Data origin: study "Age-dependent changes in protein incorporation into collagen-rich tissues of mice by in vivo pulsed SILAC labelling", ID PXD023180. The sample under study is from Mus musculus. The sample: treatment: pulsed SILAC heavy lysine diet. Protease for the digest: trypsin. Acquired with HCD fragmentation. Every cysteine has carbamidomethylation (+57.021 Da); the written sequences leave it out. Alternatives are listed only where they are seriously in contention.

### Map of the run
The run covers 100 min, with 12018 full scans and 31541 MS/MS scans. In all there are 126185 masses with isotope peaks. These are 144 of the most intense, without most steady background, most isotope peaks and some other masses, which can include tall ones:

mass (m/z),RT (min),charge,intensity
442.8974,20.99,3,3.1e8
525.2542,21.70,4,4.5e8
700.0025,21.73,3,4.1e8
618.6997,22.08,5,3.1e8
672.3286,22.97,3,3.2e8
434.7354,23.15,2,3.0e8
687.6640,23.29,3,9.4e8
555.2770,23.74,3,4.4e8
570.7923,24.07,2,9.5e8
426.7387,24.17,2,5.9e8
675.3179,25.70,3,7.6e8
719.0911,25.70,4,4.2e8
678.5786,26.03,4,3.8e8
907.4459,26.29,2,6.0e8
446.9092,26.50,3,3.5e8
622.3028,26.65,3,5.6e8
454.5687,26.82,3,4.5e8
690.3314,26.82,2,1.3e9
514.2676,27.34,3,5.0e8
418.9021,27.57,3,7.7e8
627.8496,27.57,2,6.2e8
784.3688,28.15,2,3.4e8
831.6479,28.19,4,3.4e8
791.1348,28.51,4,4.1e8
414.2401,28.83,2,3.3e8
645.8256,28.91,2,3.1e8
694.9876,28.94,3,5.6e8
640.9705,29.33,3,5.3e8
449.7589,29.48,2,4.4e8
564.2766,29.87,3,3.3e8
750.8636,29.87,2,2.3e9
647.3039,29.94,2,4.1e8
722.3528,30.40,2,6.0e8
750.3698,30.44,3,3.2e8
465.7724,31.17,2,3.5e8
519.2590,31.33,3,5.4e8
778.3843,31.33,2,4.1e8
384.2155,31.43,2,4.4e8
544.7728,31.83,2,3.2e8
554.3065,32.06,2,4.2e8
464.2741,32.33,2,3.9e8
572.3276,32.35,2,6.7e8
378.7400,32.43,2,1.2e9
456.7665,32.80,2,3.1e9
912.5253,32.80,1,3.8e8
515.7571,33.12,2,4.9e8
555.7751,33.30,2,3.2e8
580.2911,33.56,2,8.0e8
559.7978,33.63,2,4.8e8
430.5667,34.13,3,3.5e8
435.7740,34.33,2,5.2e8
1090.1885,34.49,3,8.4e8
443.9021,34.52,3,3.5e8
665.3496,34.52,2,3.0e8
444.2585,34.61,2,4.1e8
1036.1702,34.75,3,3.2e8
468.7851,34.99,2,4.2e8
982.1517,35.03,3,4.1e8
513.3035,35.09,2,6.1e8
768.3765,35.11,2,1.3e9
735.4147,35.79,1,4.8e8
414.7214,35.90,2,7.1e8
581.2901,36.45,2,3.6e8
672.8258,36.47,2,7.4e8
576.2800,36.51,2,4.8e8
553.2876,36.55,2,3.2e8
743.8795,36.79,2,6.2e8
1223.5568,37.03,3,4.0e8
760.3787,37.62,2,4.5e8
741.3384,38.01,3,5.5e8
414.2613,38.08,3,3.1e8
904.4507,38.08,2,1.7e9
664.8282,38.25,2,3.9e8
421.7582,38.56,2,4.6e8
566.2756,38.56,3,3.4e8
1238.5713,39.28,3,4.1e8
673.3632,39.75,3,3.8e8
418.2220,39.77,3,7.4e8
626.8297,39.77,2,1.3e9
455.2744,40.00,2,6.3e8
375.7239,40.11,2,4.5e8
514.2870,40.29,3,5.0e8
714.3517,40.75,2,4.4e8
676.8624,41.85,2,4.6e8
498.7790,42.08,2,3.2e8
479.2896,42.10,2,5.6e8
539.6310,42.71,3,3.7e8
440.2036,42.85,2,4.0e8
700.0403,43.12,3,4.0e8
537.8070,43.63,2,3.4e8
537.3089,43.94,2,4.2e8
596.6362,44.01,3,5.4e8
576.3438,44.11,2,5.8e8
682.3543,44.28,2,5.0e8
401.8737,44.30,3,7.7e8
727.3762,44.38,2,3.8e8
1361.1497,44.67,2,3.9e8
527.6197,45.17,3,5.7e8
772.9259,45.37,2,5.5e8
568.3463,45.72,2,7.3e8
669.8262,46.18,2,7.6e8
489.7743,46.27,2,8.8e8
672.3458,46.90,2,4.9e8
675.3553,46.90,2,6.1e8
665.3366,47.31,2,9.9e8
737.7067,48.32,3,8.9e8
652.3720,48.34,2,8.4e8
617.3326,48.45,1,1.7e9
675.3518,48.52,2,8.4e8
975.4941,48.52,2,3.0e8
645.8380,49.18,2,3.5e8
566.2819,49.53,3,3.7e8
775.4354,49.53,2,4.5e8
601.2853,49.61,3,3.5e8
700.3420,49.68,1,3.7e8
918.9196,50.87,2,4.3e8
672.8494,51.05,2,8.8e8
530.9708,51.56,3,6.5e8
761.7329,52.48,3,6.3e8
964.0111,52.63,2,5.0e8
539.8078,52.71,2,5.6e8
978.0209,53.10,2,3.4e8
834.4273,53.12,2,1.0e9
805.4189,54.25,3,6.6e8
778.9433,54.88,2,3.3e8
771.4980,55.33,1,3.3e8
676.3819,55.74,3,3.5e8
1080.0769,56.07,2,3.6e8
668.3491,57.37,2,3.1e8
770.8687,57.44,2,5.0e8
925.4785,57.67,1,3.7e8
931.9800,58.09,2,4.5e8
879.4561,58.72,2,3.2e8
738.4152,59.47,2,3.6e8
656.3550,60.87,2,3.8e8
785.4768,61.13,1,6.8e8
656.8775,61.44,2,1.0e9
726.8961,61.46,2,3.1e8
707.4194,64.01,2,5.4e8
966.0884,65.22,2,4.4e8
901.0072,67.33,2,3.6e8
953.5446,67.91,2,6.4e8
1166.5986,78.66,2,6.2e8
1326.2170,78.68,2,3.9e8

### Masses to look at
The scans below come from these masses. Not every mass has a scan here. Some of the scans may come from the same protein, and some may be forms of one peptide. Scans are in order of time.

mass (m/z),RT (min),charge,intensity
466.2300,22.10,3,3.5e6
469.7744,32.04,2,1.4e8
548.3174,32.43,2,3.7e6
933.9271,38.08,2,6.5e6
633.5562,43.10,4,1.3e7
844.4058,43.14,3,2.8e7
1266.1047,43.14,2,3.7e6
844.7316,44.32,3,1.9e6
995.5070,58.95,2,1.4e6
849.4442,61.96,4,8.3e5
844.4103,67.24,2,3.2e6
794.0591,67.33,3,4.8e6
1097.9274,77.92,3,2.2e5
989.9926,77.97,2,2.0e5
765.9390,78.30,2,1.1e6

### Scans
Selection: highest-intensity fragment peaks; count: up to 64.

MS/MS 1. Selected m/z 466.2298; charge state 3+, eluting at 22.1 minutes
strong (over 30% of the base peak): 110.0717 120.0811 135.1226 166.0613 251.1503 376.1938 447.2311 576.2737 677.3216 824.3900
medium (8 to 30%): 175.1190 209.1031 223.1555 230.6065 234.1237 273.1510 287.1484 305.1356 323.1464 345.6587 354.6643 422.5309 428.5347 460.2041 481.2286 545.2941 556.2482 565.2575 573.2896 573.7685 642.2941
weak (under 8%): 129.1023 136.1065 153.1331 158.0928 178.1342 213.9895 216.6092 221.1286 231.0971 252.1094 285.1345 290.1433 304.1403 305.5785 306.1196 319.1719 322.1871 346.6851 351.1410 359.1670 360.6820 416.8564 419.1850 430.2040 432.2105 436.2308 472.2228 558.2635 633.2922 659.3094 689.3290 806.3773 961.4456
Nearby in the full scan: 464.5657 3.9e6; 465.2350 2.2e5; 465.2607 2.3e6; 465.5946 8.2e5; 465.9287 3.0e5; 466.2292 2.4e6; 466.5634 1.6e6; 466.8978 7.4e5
Candidate peptides: {"IHANHFTEAGGSR": 0.99}
Assignments:
110.0717  imm(H)
120.0811  imm(F)
158.0928  y1-NH3
175.1190  y1
209.1031  int. HA
223.1555  a2
231.0971  int. TE
251.1503  b2
252.1094  int. NH
285.1345  int. HF
287.1484  b5 2+
319.1719  y3
322.1871  b3
323.1464  int. HAN
359.1670  y4-NH3
360.6820  b6 2+
376.1938  y4
428.5347  y12 3+
430.2040  y5-NH3
436.2308  b4
447.2311  y5
460.2041  int. HANH
472.2228  y9-H2O 2+
481.2286  y9 2+
545.2941  a5
558.2635  y6-H2O
565.2575  y11-NH3 2+
573.2896  b5
573.7685  y11 2+
576.2737  y6
633.2922  y12-H2O 2+
642.2941  y12 2+
659.3094  y7-H2O
677.3216  y7
806.3773  y8-H2O
824.3900  y8
961.4456  y9

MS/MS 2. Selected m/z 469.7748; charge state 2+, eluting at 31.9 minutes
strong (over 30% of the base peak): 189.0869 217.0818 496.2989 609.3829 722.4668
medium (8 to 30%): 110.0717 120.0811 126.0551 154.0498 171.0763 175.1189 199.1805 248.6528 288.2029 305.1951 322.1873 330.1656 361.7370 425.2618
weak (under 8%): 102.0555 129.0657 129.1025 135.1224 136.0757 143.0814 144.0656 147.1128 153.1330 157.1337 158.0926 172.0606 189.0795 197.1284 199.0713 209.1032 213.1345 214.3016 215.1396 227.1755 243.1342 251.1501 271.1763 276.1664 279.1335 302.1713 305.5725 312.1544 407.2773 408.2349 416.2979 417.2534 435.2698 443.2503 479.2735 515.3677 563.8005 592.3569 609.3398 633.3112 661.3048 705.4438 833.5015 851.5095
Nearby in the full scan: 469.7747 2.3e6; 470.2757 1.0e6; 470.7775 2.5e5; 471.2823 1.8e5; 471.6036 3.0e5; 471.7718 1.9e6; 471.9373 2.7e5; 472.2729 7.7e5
Candidate peptides: {"SELLAHLR": 0.99}
Assignments:
102.0555  imm(E)
110.0717  imm(H)
158.0926  y1-NH3
175.1189  y1
189.0869  a2
199.0713  b2-H2O
199.1805  int. LL-CO
209.1032  int. AH
215.1396  int. EL-CO
217.0818  b2
227.1755  int. LL
243.1342  int. EL
248.6528  y4 2+
251.1501  int. HL
271.1763  y2-NH3
288.2029  y2
302.1713  a3
305.1951  y5 2+
312.1544  b3-H2O
322.1873  int. LAH
330.1656  b3
361.7370  y6 2+
408.2349  y3-NH3
417.2534  y7-H2O 2+
425.2618  y3
435.2698  int. LLAH
443.2503  b4
479.2735  y4-NH3
496.2989  y4
592.3569  y5-NH3
609.3829  y5
705.4438  y6-NH3
722.4668  y6
833.5015  y7-H2O
851.5095  y7

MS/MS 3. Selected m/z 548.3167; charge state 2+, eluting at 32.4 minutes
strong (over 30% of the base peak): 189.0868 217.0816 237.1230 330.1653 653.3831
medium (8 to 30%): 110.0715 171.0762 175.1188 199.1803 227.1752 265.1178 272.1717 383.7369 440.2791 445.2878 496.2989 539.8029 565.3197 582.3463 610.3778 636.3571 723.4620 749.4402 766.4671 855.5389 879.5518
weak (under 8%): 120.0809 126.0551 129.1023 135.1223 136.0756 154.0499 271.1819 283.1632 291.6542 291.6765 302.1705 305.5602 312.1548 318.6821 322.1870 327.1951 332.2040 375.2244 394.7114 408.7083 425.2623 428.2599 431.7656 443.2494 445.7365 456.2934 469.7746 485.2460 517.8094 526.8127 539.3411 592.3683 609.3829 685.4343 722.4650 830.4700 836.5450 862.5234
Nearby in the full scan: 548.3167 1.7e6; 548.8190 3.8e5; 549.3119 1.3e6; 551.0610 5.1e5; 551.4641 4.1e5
Against scan 2, this peptide measures about 157.08 Da heavier. Shared peaks include that scan's b2, b3, b4 and y1. Shifted by that mass, divided by the ion's charge: scan 2's y2 to 445.2878 (y3 here), y3 to 582.3463 (y4 here), y4 to 653.3831 (y5 here), y4 2+ to 327.1951 (y5 2+ here), y5 to 766.4671 (y6 here).
Candidate peptides: {"SELLAHLR(+0.98)R": 0.65, "SELLAHLRR(+0.98)": 0.20}
The peaks do not settle the modification site.
Assignments, assuming the first:
110.0715  imm(H)
175.1188  y1
189.0868  a2
199.1803  int. LL-CO
217.0816  b2
227.1752  int. LL
283.1632  y4-NH3 2+
291.6765  y4 2+
302.1705  a3
312.1548  b3-H2O
318.6821  y5-NH3 2+
322.1870  int. LAH
327.1951  y5 2+
330.1653  b3
332.2040  y2
375.2244  y6-NH3 2+
383.7369  y6 2+
428.2599  y3-NH3
431.7656  y7-NH3 2+
440.2791  y7 2+
443.2494  b4
445.2878  y3
539.8029  prec-NH3 2+
565.3197  y4-NH3
582.3463  y4
636.3571  y5-NH3
653.3831  y5
749.4402  y6-NH3
766.4671  y6
862.5234  y7-NH3
879.5518  y7

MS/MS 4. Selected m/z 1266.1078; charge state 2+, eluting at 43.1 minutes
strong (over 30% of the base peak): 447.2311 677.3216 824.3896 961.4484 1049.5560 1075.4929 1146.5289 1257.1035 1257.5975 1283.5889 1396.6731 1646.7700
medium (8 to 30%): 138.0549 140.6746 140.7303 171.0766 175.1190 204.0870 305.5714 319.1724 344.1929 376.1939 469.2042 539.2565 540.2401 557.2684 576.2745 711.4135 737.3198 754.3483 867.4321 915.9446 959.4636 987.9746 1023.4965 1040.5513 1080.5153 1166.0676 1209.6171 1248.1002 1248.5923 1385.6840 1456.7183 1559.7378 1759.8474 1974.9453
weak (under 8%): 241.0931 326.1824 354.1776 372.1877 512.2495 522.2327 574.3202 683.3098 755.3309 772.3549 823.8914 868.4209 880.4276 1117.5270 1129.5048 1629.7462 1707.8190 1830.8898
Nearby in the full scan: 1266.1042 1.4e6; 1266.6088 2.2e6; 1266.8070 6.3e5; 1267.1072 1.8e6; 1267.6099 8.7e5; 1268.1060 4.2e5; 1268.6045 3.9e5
Relative to scan 1, the neutral mass is about 1134.53 Da heavier. Shared peaks include scan 1's y1, y3, y4, y5, y6, y7, y8 and y9. Shifted by that mass: scan 1's b2 to 1385.6840 (b15 here), b3 to 1456.7183 (b16 here), b5 to 1707.8190 (b18 here).
Candidate peptides: {"GGSGLNAGSALSYIHANHFTEAGGSR": 0.99}
Assignments:
175.1190  y1
241.0931  b4-H2O
319.1724  y3
344.1929  a5
354.1776  b5-H2O
372.1877  b5
376.1939  y4
447.2311  y5
469.2042  b6-NH3
539.2565  b7-H2O
540.2401  b7-NH3
557.2684  b7
576.2745  y6
677.3216  y7
683.3098  b9-H2O
754.3483  b10-H2O
755.3309  b10-NH3
772.3549  b10
823.8914  y15 2+
824.3896  y8
867.4321  b11-H2O
868.4209  b11-NH3
880.4276  y16 2+
915.9446  y17 2+
959.4636  y18 2+
961.4484  y9
987.9746  y19 2+
1023.4965  y20 2+
1075.4929  y10
1080.5153  y21 2+
1117.5270  b13-H2O
1129.5048  y11-NH3
1146.5289  y11
1257.1035  prec-H2O 2+
1257.5975  prec-NH3 2+
1283.5889  y12
1385.6840  b15
1396.6731  y13
1456.7183  b16
1559.7378  y14
1629.7462  y15-NH3
1646.7700  y15
1707.8190  b18
1759.8474  y16
1830.8898  y17
1974.9453  y19

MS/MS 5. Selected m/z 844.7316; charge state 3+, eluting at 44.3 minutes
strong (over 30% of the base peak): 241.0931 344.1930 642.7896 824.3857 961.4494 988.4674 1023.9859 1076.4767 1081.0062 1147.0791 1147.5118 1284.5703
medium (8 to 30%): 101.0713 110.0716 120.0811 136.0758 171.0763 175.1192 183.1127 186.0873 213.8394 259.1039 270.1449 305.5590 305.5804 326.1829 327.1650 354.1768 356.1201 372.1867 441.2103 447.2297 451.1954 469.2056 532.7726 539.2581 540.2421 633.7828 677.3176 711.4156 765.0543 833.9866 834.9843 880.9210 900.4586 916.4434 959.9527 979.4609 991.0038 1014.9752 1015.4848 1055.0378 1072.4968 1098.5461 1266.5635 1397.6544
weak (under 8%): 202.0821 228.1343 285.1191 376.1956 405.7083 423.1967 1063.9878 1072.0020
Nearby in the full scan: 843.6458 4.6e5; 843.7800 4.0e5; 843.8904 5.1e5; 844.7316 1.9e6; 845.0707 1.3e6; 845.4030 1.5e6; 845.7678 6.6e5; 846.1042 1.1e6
Against scan 4, the neutral mass is about 0.97 Da heavier. The peaks in common include that scan's b5, y1, y4, y5, y7, y8 and y9. Moved by the same mass, divided by the ion's charge: scan 4's y10 to 1076.4767, y11 to 1147.5118, y12 to 1284.5703, y13 to 1397.6544, y16 2+ to 880.9210.
Candidate peptides: {"GGSGLNAGSALSYIHAN(+0.98)HFTEAGGSR": 0.99}
Assignments:
110.0716  imm(H)
120.0811  imm(F)
136.0758  imm(Y)
175.1192  y1
186.0873  int. NA
202.0821  b3
228.1343  int. LN
241.0931  b4-H2O
259.1039  b4
344.1930  a5
354.1768  b5-H2O
372.1867  b5
376.1956  y4
447.2297  y5
469.2056  b6-NH3
539.2581  b7-H2O
540.2421  b7-NH3
633.7828  y12-H2O 2+
642.7896  y12 2+
677.3176  y7
824.3857  y8
880.9210  y16 2+
916.4434  y17 2+
959.9527  y18 2+
961.4494  y9
979.4609  y19-H2O 2+
988.4674  y19 2+
1014.9752  y20-H2O 2+
1015.4848  y20-H2O 2+ isotope
1023.9859  y20 2+
1072.0020  y21-H2O 2+
1072.4968  y21-NH3 2+
1076.4767  y10
1081.0062  y21 2+
1147.5118  y11
1266.5635  y12-H2O
1284.5703  y12
1397.6544  y13

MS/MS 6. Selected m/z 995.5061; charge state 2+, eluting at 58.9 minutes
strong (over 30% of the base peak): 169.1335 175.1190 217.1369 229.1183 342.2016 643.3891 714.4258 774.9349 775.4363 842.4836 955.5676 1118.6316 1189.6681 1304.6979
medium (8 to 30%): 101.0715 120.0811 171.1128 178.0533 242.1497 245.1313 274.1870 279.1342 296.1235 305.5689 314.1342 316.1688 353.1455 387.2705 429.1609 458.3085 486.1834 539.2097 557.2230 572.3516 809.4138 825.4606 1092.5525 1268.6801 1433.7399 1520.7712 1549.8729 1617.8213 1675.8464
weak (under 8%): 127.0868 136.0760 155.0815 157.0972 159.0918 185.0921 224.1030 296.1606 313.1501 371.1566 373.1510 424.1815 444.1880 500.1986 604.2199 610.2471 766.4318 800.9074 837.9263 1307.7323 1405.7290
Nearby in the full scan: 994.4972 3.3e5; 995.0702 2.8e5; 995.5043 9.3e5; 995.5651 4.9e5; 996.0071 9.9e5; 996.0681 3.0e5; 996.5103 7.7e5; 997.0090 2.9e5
Candidate peptides: {"LMAGPSEDAYLQAANALVR": 0.99}
Assignments:
101.0715  imm(Q)
127.0868  int. GP-CO
136.0760  imm(Y)
155.0815  int. GP
157.0972  int. PS-CO
175.1190  y1
185.0921  int. PS
217.1369  a2
242.1497  int. LQ
245.1313  b2
274.1870  y2
296.1235  int. PSE-H2O
313.1501  int. AGPS
314.1342  int. PSE
316.1688  b3
371.1566  int. GPSE
387.2705  y3
429.1609  int. PSED
458.3085  y4
500.1986  int. PSEDA
572.3516  y5
643.3891  y6
714.4258  y7
800.9074  y15-NH3 2+
809.4138  y15 2+
825.4606  y8-NH3
837.9263  y16 2+
842.4836  y8
955.5676  y9
1118.6316  y10
1189.6681  y11
1304.6979  y12
1433.7399  y13
1520.7712  y14
1617.8213  y15

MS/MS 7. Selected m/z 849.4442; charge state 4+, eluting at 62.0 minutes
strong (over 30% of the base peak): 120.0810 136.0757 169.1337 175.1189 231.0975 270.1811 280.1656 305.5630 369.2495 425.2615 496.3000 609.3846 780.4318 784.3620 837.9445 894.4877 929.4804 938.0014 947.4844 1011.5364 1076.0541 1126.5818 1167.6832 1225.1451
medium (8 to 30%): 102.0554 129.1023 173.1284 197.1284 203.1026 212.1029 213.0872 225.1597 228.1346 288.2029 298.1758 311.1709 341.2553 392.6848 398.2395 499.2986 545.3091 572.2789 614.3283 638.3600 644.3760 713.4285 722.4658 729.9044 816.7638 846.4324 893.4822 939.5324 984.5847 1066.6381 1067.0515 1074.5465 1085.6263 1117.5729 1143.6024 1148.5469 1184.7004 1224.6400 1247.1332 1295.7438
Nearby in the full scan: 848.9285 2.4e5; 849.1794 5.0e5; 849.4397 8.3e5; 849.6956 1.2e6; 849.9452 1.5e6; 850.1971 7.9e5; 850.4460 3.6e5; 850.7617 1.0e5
Compared with scan 2, this peptide measures about 2456.21 Da heavier. Shared peaks include scan 2's y1, y2, y3, y4, y5 and y6.
Candidate peptides: {"VGLVQFSDTPVTEFSLDTYQTKSELLAHLR": 0.99}
Assignments:
102.0554  imm(E)
120.0810  imm(F)
129.1023  a2
136.0757  imm(Y)
169.1337  int. PV-CO
175.1189  y1
197.1284  int. PV
203.1026  int. TE-CO
213.0872  int. TE-H2O
228.1346  int. VQ
231.0975  int. TE
270.1811  b3
280.1656  int. TPV-H2O
288.2029  y2
298.1758  int. TPV
341.2553  a4
369.2495  b4
398.2395  int. GLVQ
425.2615  y3
496.3000  y4
609.3846  y5
644.3760  b6
722.4658  y6
729.9044  y12 2+
780.4318  y13 2+
816.7638  y21 3+
837.9445  y14 2+
846.4324  b8
894.4877  y15 2+
929.4804  b9-H2O
938.0014  y16 2+
947.4844  b9
1011.5364  y17 2+
1066.6381  y9
1067.0515  y18-H2O 2+
1076.0541  y18 2+
1117.5729  y19-H2O 2+
1126.5818  y19 2+
1143.6024  b11
1167.6832  y10
1224.6400  y21 2+
1225.1451  y21 2+ isotope
1295.7438  y11
Further peaks fit a co-eluting peptide: GFPNVVTSAITLPNIR [z=2] - y4 499.2986, b6 614.3283, y6 713.4285, y9 984.5847, y10 1085.6263, y11 1184.7004

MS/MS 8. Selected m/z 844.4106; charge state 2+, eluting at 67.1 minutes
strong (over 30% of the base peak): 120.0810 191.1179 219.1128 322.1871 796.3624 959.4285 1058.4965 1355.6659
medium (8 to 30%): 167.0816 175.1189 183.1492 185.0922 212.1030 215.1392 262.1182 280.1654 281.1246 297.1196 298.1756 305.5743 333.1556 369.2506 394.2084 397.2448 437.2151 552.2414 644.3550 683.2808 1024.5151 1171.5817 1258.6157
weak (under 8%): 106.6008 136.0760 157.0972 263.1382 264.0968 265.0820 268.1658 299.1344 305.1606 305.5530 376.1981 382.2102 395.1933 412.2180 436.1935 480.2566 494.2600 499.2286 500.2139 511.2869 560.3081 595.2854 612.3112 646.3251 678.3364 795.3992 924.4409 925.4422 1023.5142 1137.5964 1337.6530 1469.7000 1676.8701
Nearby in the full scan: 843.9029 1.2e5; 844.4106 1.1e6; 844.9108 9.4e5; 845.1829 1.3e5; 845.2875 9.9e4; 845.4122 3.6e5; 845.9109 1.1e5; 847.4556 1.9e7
Candidate peptides: {"AFNPSLVYLMDDFR": 0.99}
Assignments:
120.0810  imm(F)
136.0760  imm(Y)
157.0972  int. PS-CO
167.0816  int. PS-H2O
175.1189  y1
185.0922  int. PS
191.1179  a2
212.1030  int. NP
219.1128  b2
262.1182  int. FN
263.1382  int. VY
280.1654  int. PSL-H2O
281.1246  int. NPS-H2O
298.1756  int. PSL
299.1344  int. NPS
305.1606  a3
322.1871  y2
333.1556  b3
397.2448  int. PSLV
412.2180  int. NPSL
437.2151  y3
499.2286  b5-H2O
500.2139  b5-NH3
552.2414  y4
560.3081  int. PSLVY
612.3112  b6-H2O
678.3364  y11 2+
683.2808  y5
796.3624  y6
959.4285  y7
1058.4965  y8
1171.5817  y9
1258.6157  y10
1337.6530  y11-H2O
1355.6659  y11
1469.7000  y12

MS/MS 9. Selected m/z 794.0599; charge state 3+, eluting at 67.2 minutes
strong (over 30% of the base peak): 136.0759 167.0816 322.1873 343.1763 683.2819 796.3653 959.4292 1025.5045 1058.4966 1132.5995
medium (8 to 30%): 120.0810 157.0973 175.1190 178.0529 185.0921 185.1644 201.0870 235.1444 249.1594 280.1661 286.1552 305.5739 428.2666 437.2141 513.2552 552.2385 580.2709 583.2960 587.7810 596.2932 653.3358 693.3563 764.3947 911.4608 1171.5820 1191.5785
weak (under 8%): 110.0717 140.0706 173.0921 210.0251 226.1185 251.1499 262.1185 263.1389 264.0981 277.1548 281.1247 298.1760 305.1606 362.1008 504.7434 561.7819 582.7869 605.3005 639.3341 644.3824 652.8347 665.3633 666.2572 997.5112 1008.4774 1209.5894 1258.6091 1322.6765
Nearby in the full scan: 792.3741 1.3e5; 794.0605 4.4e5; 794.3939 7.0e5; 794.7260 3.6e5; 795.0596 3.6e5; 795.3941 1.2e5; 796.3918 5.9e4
Against scan 8, this peptide measures about 692.35 Da heavier. Recurring here: that scan's y3, y4, y5, y6, y7, y8, y9 and y10. Shifted by that mass: that scan's b2 to 911.4608 (b8 here), b3 to 1025.5045 (b9 here).
Candidate peptides: {"AELEHIAFNPSLVYLMDDFR": 0.99}
Assignments:
110.0717  imm(H)
120.0810  imm(F)
136.0759  imm(Y)
157.0973  int. PS-CO
167.0816  int. PS-H2O
173.0921  a2
175.1190  y1
185.0921  int. PS
201.0870  b2
235.1444  int. VY-CO
249.1594  int. YL-CO
251.1499  int. HI
262.1185  int. FN
263.1389  int. VY
277.1548  int. YL
280.1661  int. PSL-H2O
298.1760  int. PSL
305.1606  y2-NH3
322.1873  y2
362.1008  int. MDD
437.2141  y3
504.7434  b9-NH3 2+
513.2552  b9 2+
552.2385  y4
561.7819  b10 2+
580.2709  b5
596.2932  b11-H2O 2+
605.3005  b11 2+
652.8347  b12-H2O 2+
653.3358  b12-H2O 2+ isotope
665.3633  a6
666.2572  y5-NH3
683.2819  y5
693.3563  b6
764.3947  b7
796.3653  y6
911.4608  b8
959.4292  y7
997.5112  a9
1008.4774  b9-NH3
1025.5045  b9
1058.4966  y8
1171.5820  y9
1191.5785  b11-H2O
1209.5894  b11
1258.6091  y10
1322.6765  b12

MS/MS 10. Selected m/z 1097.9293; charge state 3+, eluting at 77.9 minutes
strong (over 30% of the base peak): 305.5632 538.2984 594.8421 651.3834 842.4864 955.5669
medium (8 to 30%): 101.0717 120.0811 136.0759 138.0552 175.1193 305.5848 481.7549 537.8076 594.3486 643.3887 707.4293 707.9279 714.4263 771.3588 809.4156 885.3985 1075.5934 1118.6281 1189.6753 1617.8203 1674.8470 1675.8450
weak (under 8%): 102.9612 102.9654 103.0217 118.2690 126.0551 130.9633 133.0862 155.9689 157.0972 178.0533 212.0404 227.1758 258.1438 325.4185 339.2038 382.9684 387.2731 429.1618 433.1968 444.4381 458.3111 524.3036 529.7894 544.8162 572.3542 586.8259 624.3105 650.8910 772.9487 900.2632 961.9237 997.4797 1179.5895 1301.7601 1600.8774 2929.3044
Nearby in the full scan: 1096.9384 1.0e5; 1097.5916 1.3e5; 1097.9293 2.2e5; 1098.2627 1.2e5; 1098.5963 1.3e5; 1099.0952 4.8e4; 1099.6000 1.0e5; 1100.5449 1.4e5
Candidate peptides: {"TREHVPQ(+0.98)LLLLLMAGPSEDAYLQAANALVR with an M+1 precursor": 0.90}
Assignments:
101.0717  imm(Q)
136.0759  imm(Y)
175.1193  y1
227.1758  int. LL
387.2731  y3
429.1618  int. PSED
458.3111  y4
481.7549  b8 2+
529.7894  b9-NH3 2+
538.2984  b9 2+
572.3542  y5
586.8259  y11-NH3 2+
594.8421  b10 2+
643.3887  y6
651.3834  b11 2+
707.9279  b12 2+
714.4263  y7
809.4156  y15 2+
842.4864  y8
955.5669  y9
1075.5934  b9
1118.6281  y10
1189.6753  y11
1301.7601  b11
1617.8203  y15
1674.8470  y16
1675.8450  y16 isotope

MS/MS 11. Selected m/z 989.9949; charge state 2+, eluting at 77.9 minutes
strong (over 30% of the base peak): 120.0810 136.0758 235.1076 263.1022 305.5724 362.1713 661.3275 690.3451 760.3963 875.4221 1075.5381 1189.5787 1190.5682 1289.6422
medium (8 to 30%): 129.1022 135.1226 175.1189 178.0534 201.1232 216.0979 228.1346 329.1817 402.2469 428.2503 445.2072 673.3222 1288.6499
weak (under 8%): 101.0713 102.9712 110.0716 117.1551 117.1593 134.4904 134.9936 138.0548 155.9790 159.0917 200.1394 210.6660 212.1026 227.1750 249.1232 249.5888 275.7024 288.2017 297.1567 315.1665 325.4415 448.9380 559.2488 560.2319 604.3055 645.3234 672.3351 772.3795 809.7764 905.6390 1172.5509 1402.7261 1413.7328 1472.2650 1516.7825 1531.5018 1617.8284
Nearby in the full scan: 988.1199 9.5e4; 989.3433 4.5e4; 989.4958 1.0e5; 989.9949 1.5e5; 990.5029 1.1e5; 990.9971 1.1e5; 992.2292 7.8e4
Candidate peptides: {"DFVTNLVN(+0.98)SLDVGSDNIR": 0.90}
Assignments:
120.0810  imm(F)
175.1189  y1
200.1394  int. NL-CO
201.1232  int. VT
216.0979  int. TN
228.1346  int. NL
235.1076  a2
263.1022  b2
288.2017  y2
297.1567  int. VTN-H2O
315.1665  int. VTN
329.1817  int. TNL
362.1713  b3
402.2469  y3
428.2503  int. VTNL
445.2072  b4-H2O
559.2488  b5-H2O
560.2319  b5-NH3
604.3055  y5
645.3234  y12 2+
661.3275  y6
672.3351  b6-H2O
673.3222  b6-NH3
690.3451  b6
760.3963  y7
875.4221  y8
1075.5381  y10
1172.5509  y11-H2O
1190.5682  y11
1289.6422  y12
1402.7261  y13

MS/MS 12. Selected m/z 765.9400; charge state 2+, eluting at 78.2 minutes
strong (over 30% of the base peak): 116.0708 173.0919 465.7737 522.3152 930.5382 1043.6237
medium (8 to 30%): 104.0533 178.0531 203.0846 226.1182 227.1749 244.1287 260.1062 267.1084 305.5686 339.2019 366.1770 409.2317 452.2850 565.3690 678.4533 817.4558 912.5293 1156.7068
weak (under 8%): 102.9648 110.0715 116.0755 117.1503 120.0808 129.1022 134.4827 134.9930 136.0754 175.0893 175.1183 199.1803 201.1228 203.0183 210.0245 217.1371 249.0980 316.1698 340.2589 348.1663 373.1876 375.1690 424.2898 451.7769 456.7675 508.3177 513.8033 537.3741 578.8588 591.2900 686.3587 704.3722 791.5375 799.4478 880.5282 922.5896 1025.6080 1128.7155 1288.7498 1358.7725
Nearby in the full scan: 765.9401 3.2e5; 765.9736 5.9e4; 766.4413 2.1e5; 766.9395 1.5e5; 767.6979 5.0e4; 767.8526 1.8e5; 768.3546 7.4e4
Candidate peptides: {"EHVPQLLLLLMAGP": 0.99}
Assignments:
104.0533  imm(M)
110.0715  imm(H)
116.0708  y1
173.0919  y2
175.0893  int. MA-CO
199.1803  int. LL-CO
203.0846  int. MA
226.1182  y3-H2O
227.1749  int. LL
244.1287  y3
249.0980  b2-H2O
260.1062  int. MAG
267.1084  b2
316.1698  int. LMA
339.2019  int. PQL
340.2589  int. LLL
348.1663  b3-H2O
366.1770  b3
373.1876  int. LMAG
375.1690  y4
409.2317  b7 2+
452.2850  int. PQLL
456.7675  b8-H2O 2+
465.7737  b8 2+
513.8033  b9-NH3 2+
522.3152  b9 2+
565.3690  int. PQLLL
578.8588  b10 2+
591.2900  b5
678.4533  int. PQLLLL
686.3587  b6-H2O
704.3722  b6
799.4478  b7-H2O
817.4558  b7
912.5293  b8-H2O
930.5382  b8
1025.6080  b9-H2O
1043.6237  b9
1128.7155  a10
1156.7068  b10

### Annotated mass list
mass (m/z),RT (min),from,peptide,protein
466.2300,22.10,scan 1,IHANHFTEAGGSR,Col6a3
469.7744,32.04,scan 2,SELLAHLR,Col6a3
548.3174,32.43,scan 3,SELLAHLR(+0.98)R (site uncertain),Col6a3
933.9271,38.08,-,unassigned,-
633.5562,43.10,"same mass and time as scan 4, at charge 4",GGSGLNAGSALSYIHANHFTEAGGSR,Col6a3
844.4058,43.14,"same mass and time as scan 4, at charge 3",GGSGLNAGSALSYIHANHFTEAGGSR,Col6a3
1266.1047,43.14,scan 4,GGSGLNAGSALSYIHANHFTEAGGSR,Col6a3
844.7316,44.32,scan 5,GGSGLNAGSALSYIHAN(+0.98)HFTEAGGSR,Col6a3
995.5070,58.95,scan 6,LMAGPSEDAYLQAANALVR,Col6a3
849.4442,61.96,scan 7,VGLVQFSDTPVTEFSLDTYQTKSELLAHLR,Col6a3
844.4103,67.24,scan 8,AFNPSLVYLMDDFR,Col6a3
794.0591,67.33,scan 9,AELEHIAFNPSLVYLMDDFR,Col6a3
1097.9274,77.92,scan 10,TREHVPQ(+0.98)LLLLLMAGPSEDAYLQAANALVR with an M+1 precursor,Col6a3
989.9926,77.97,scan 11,DFVTNLVN(+0.98)SLDVGSDNIR,Col6a3
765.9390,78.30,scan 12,EHVPQLLLLLMAGP,Col6a3

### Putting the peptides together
- Scans 1, 2, 3, 4, 5, 6, 7, 8, 9, 10, 11 and 12: 11 peptides of Collagen alpha-3(VI) chain (Col6a3, E9PWQ3). These scans cover residues 659-707, 712-767 and 783-802 of its 3284 residues.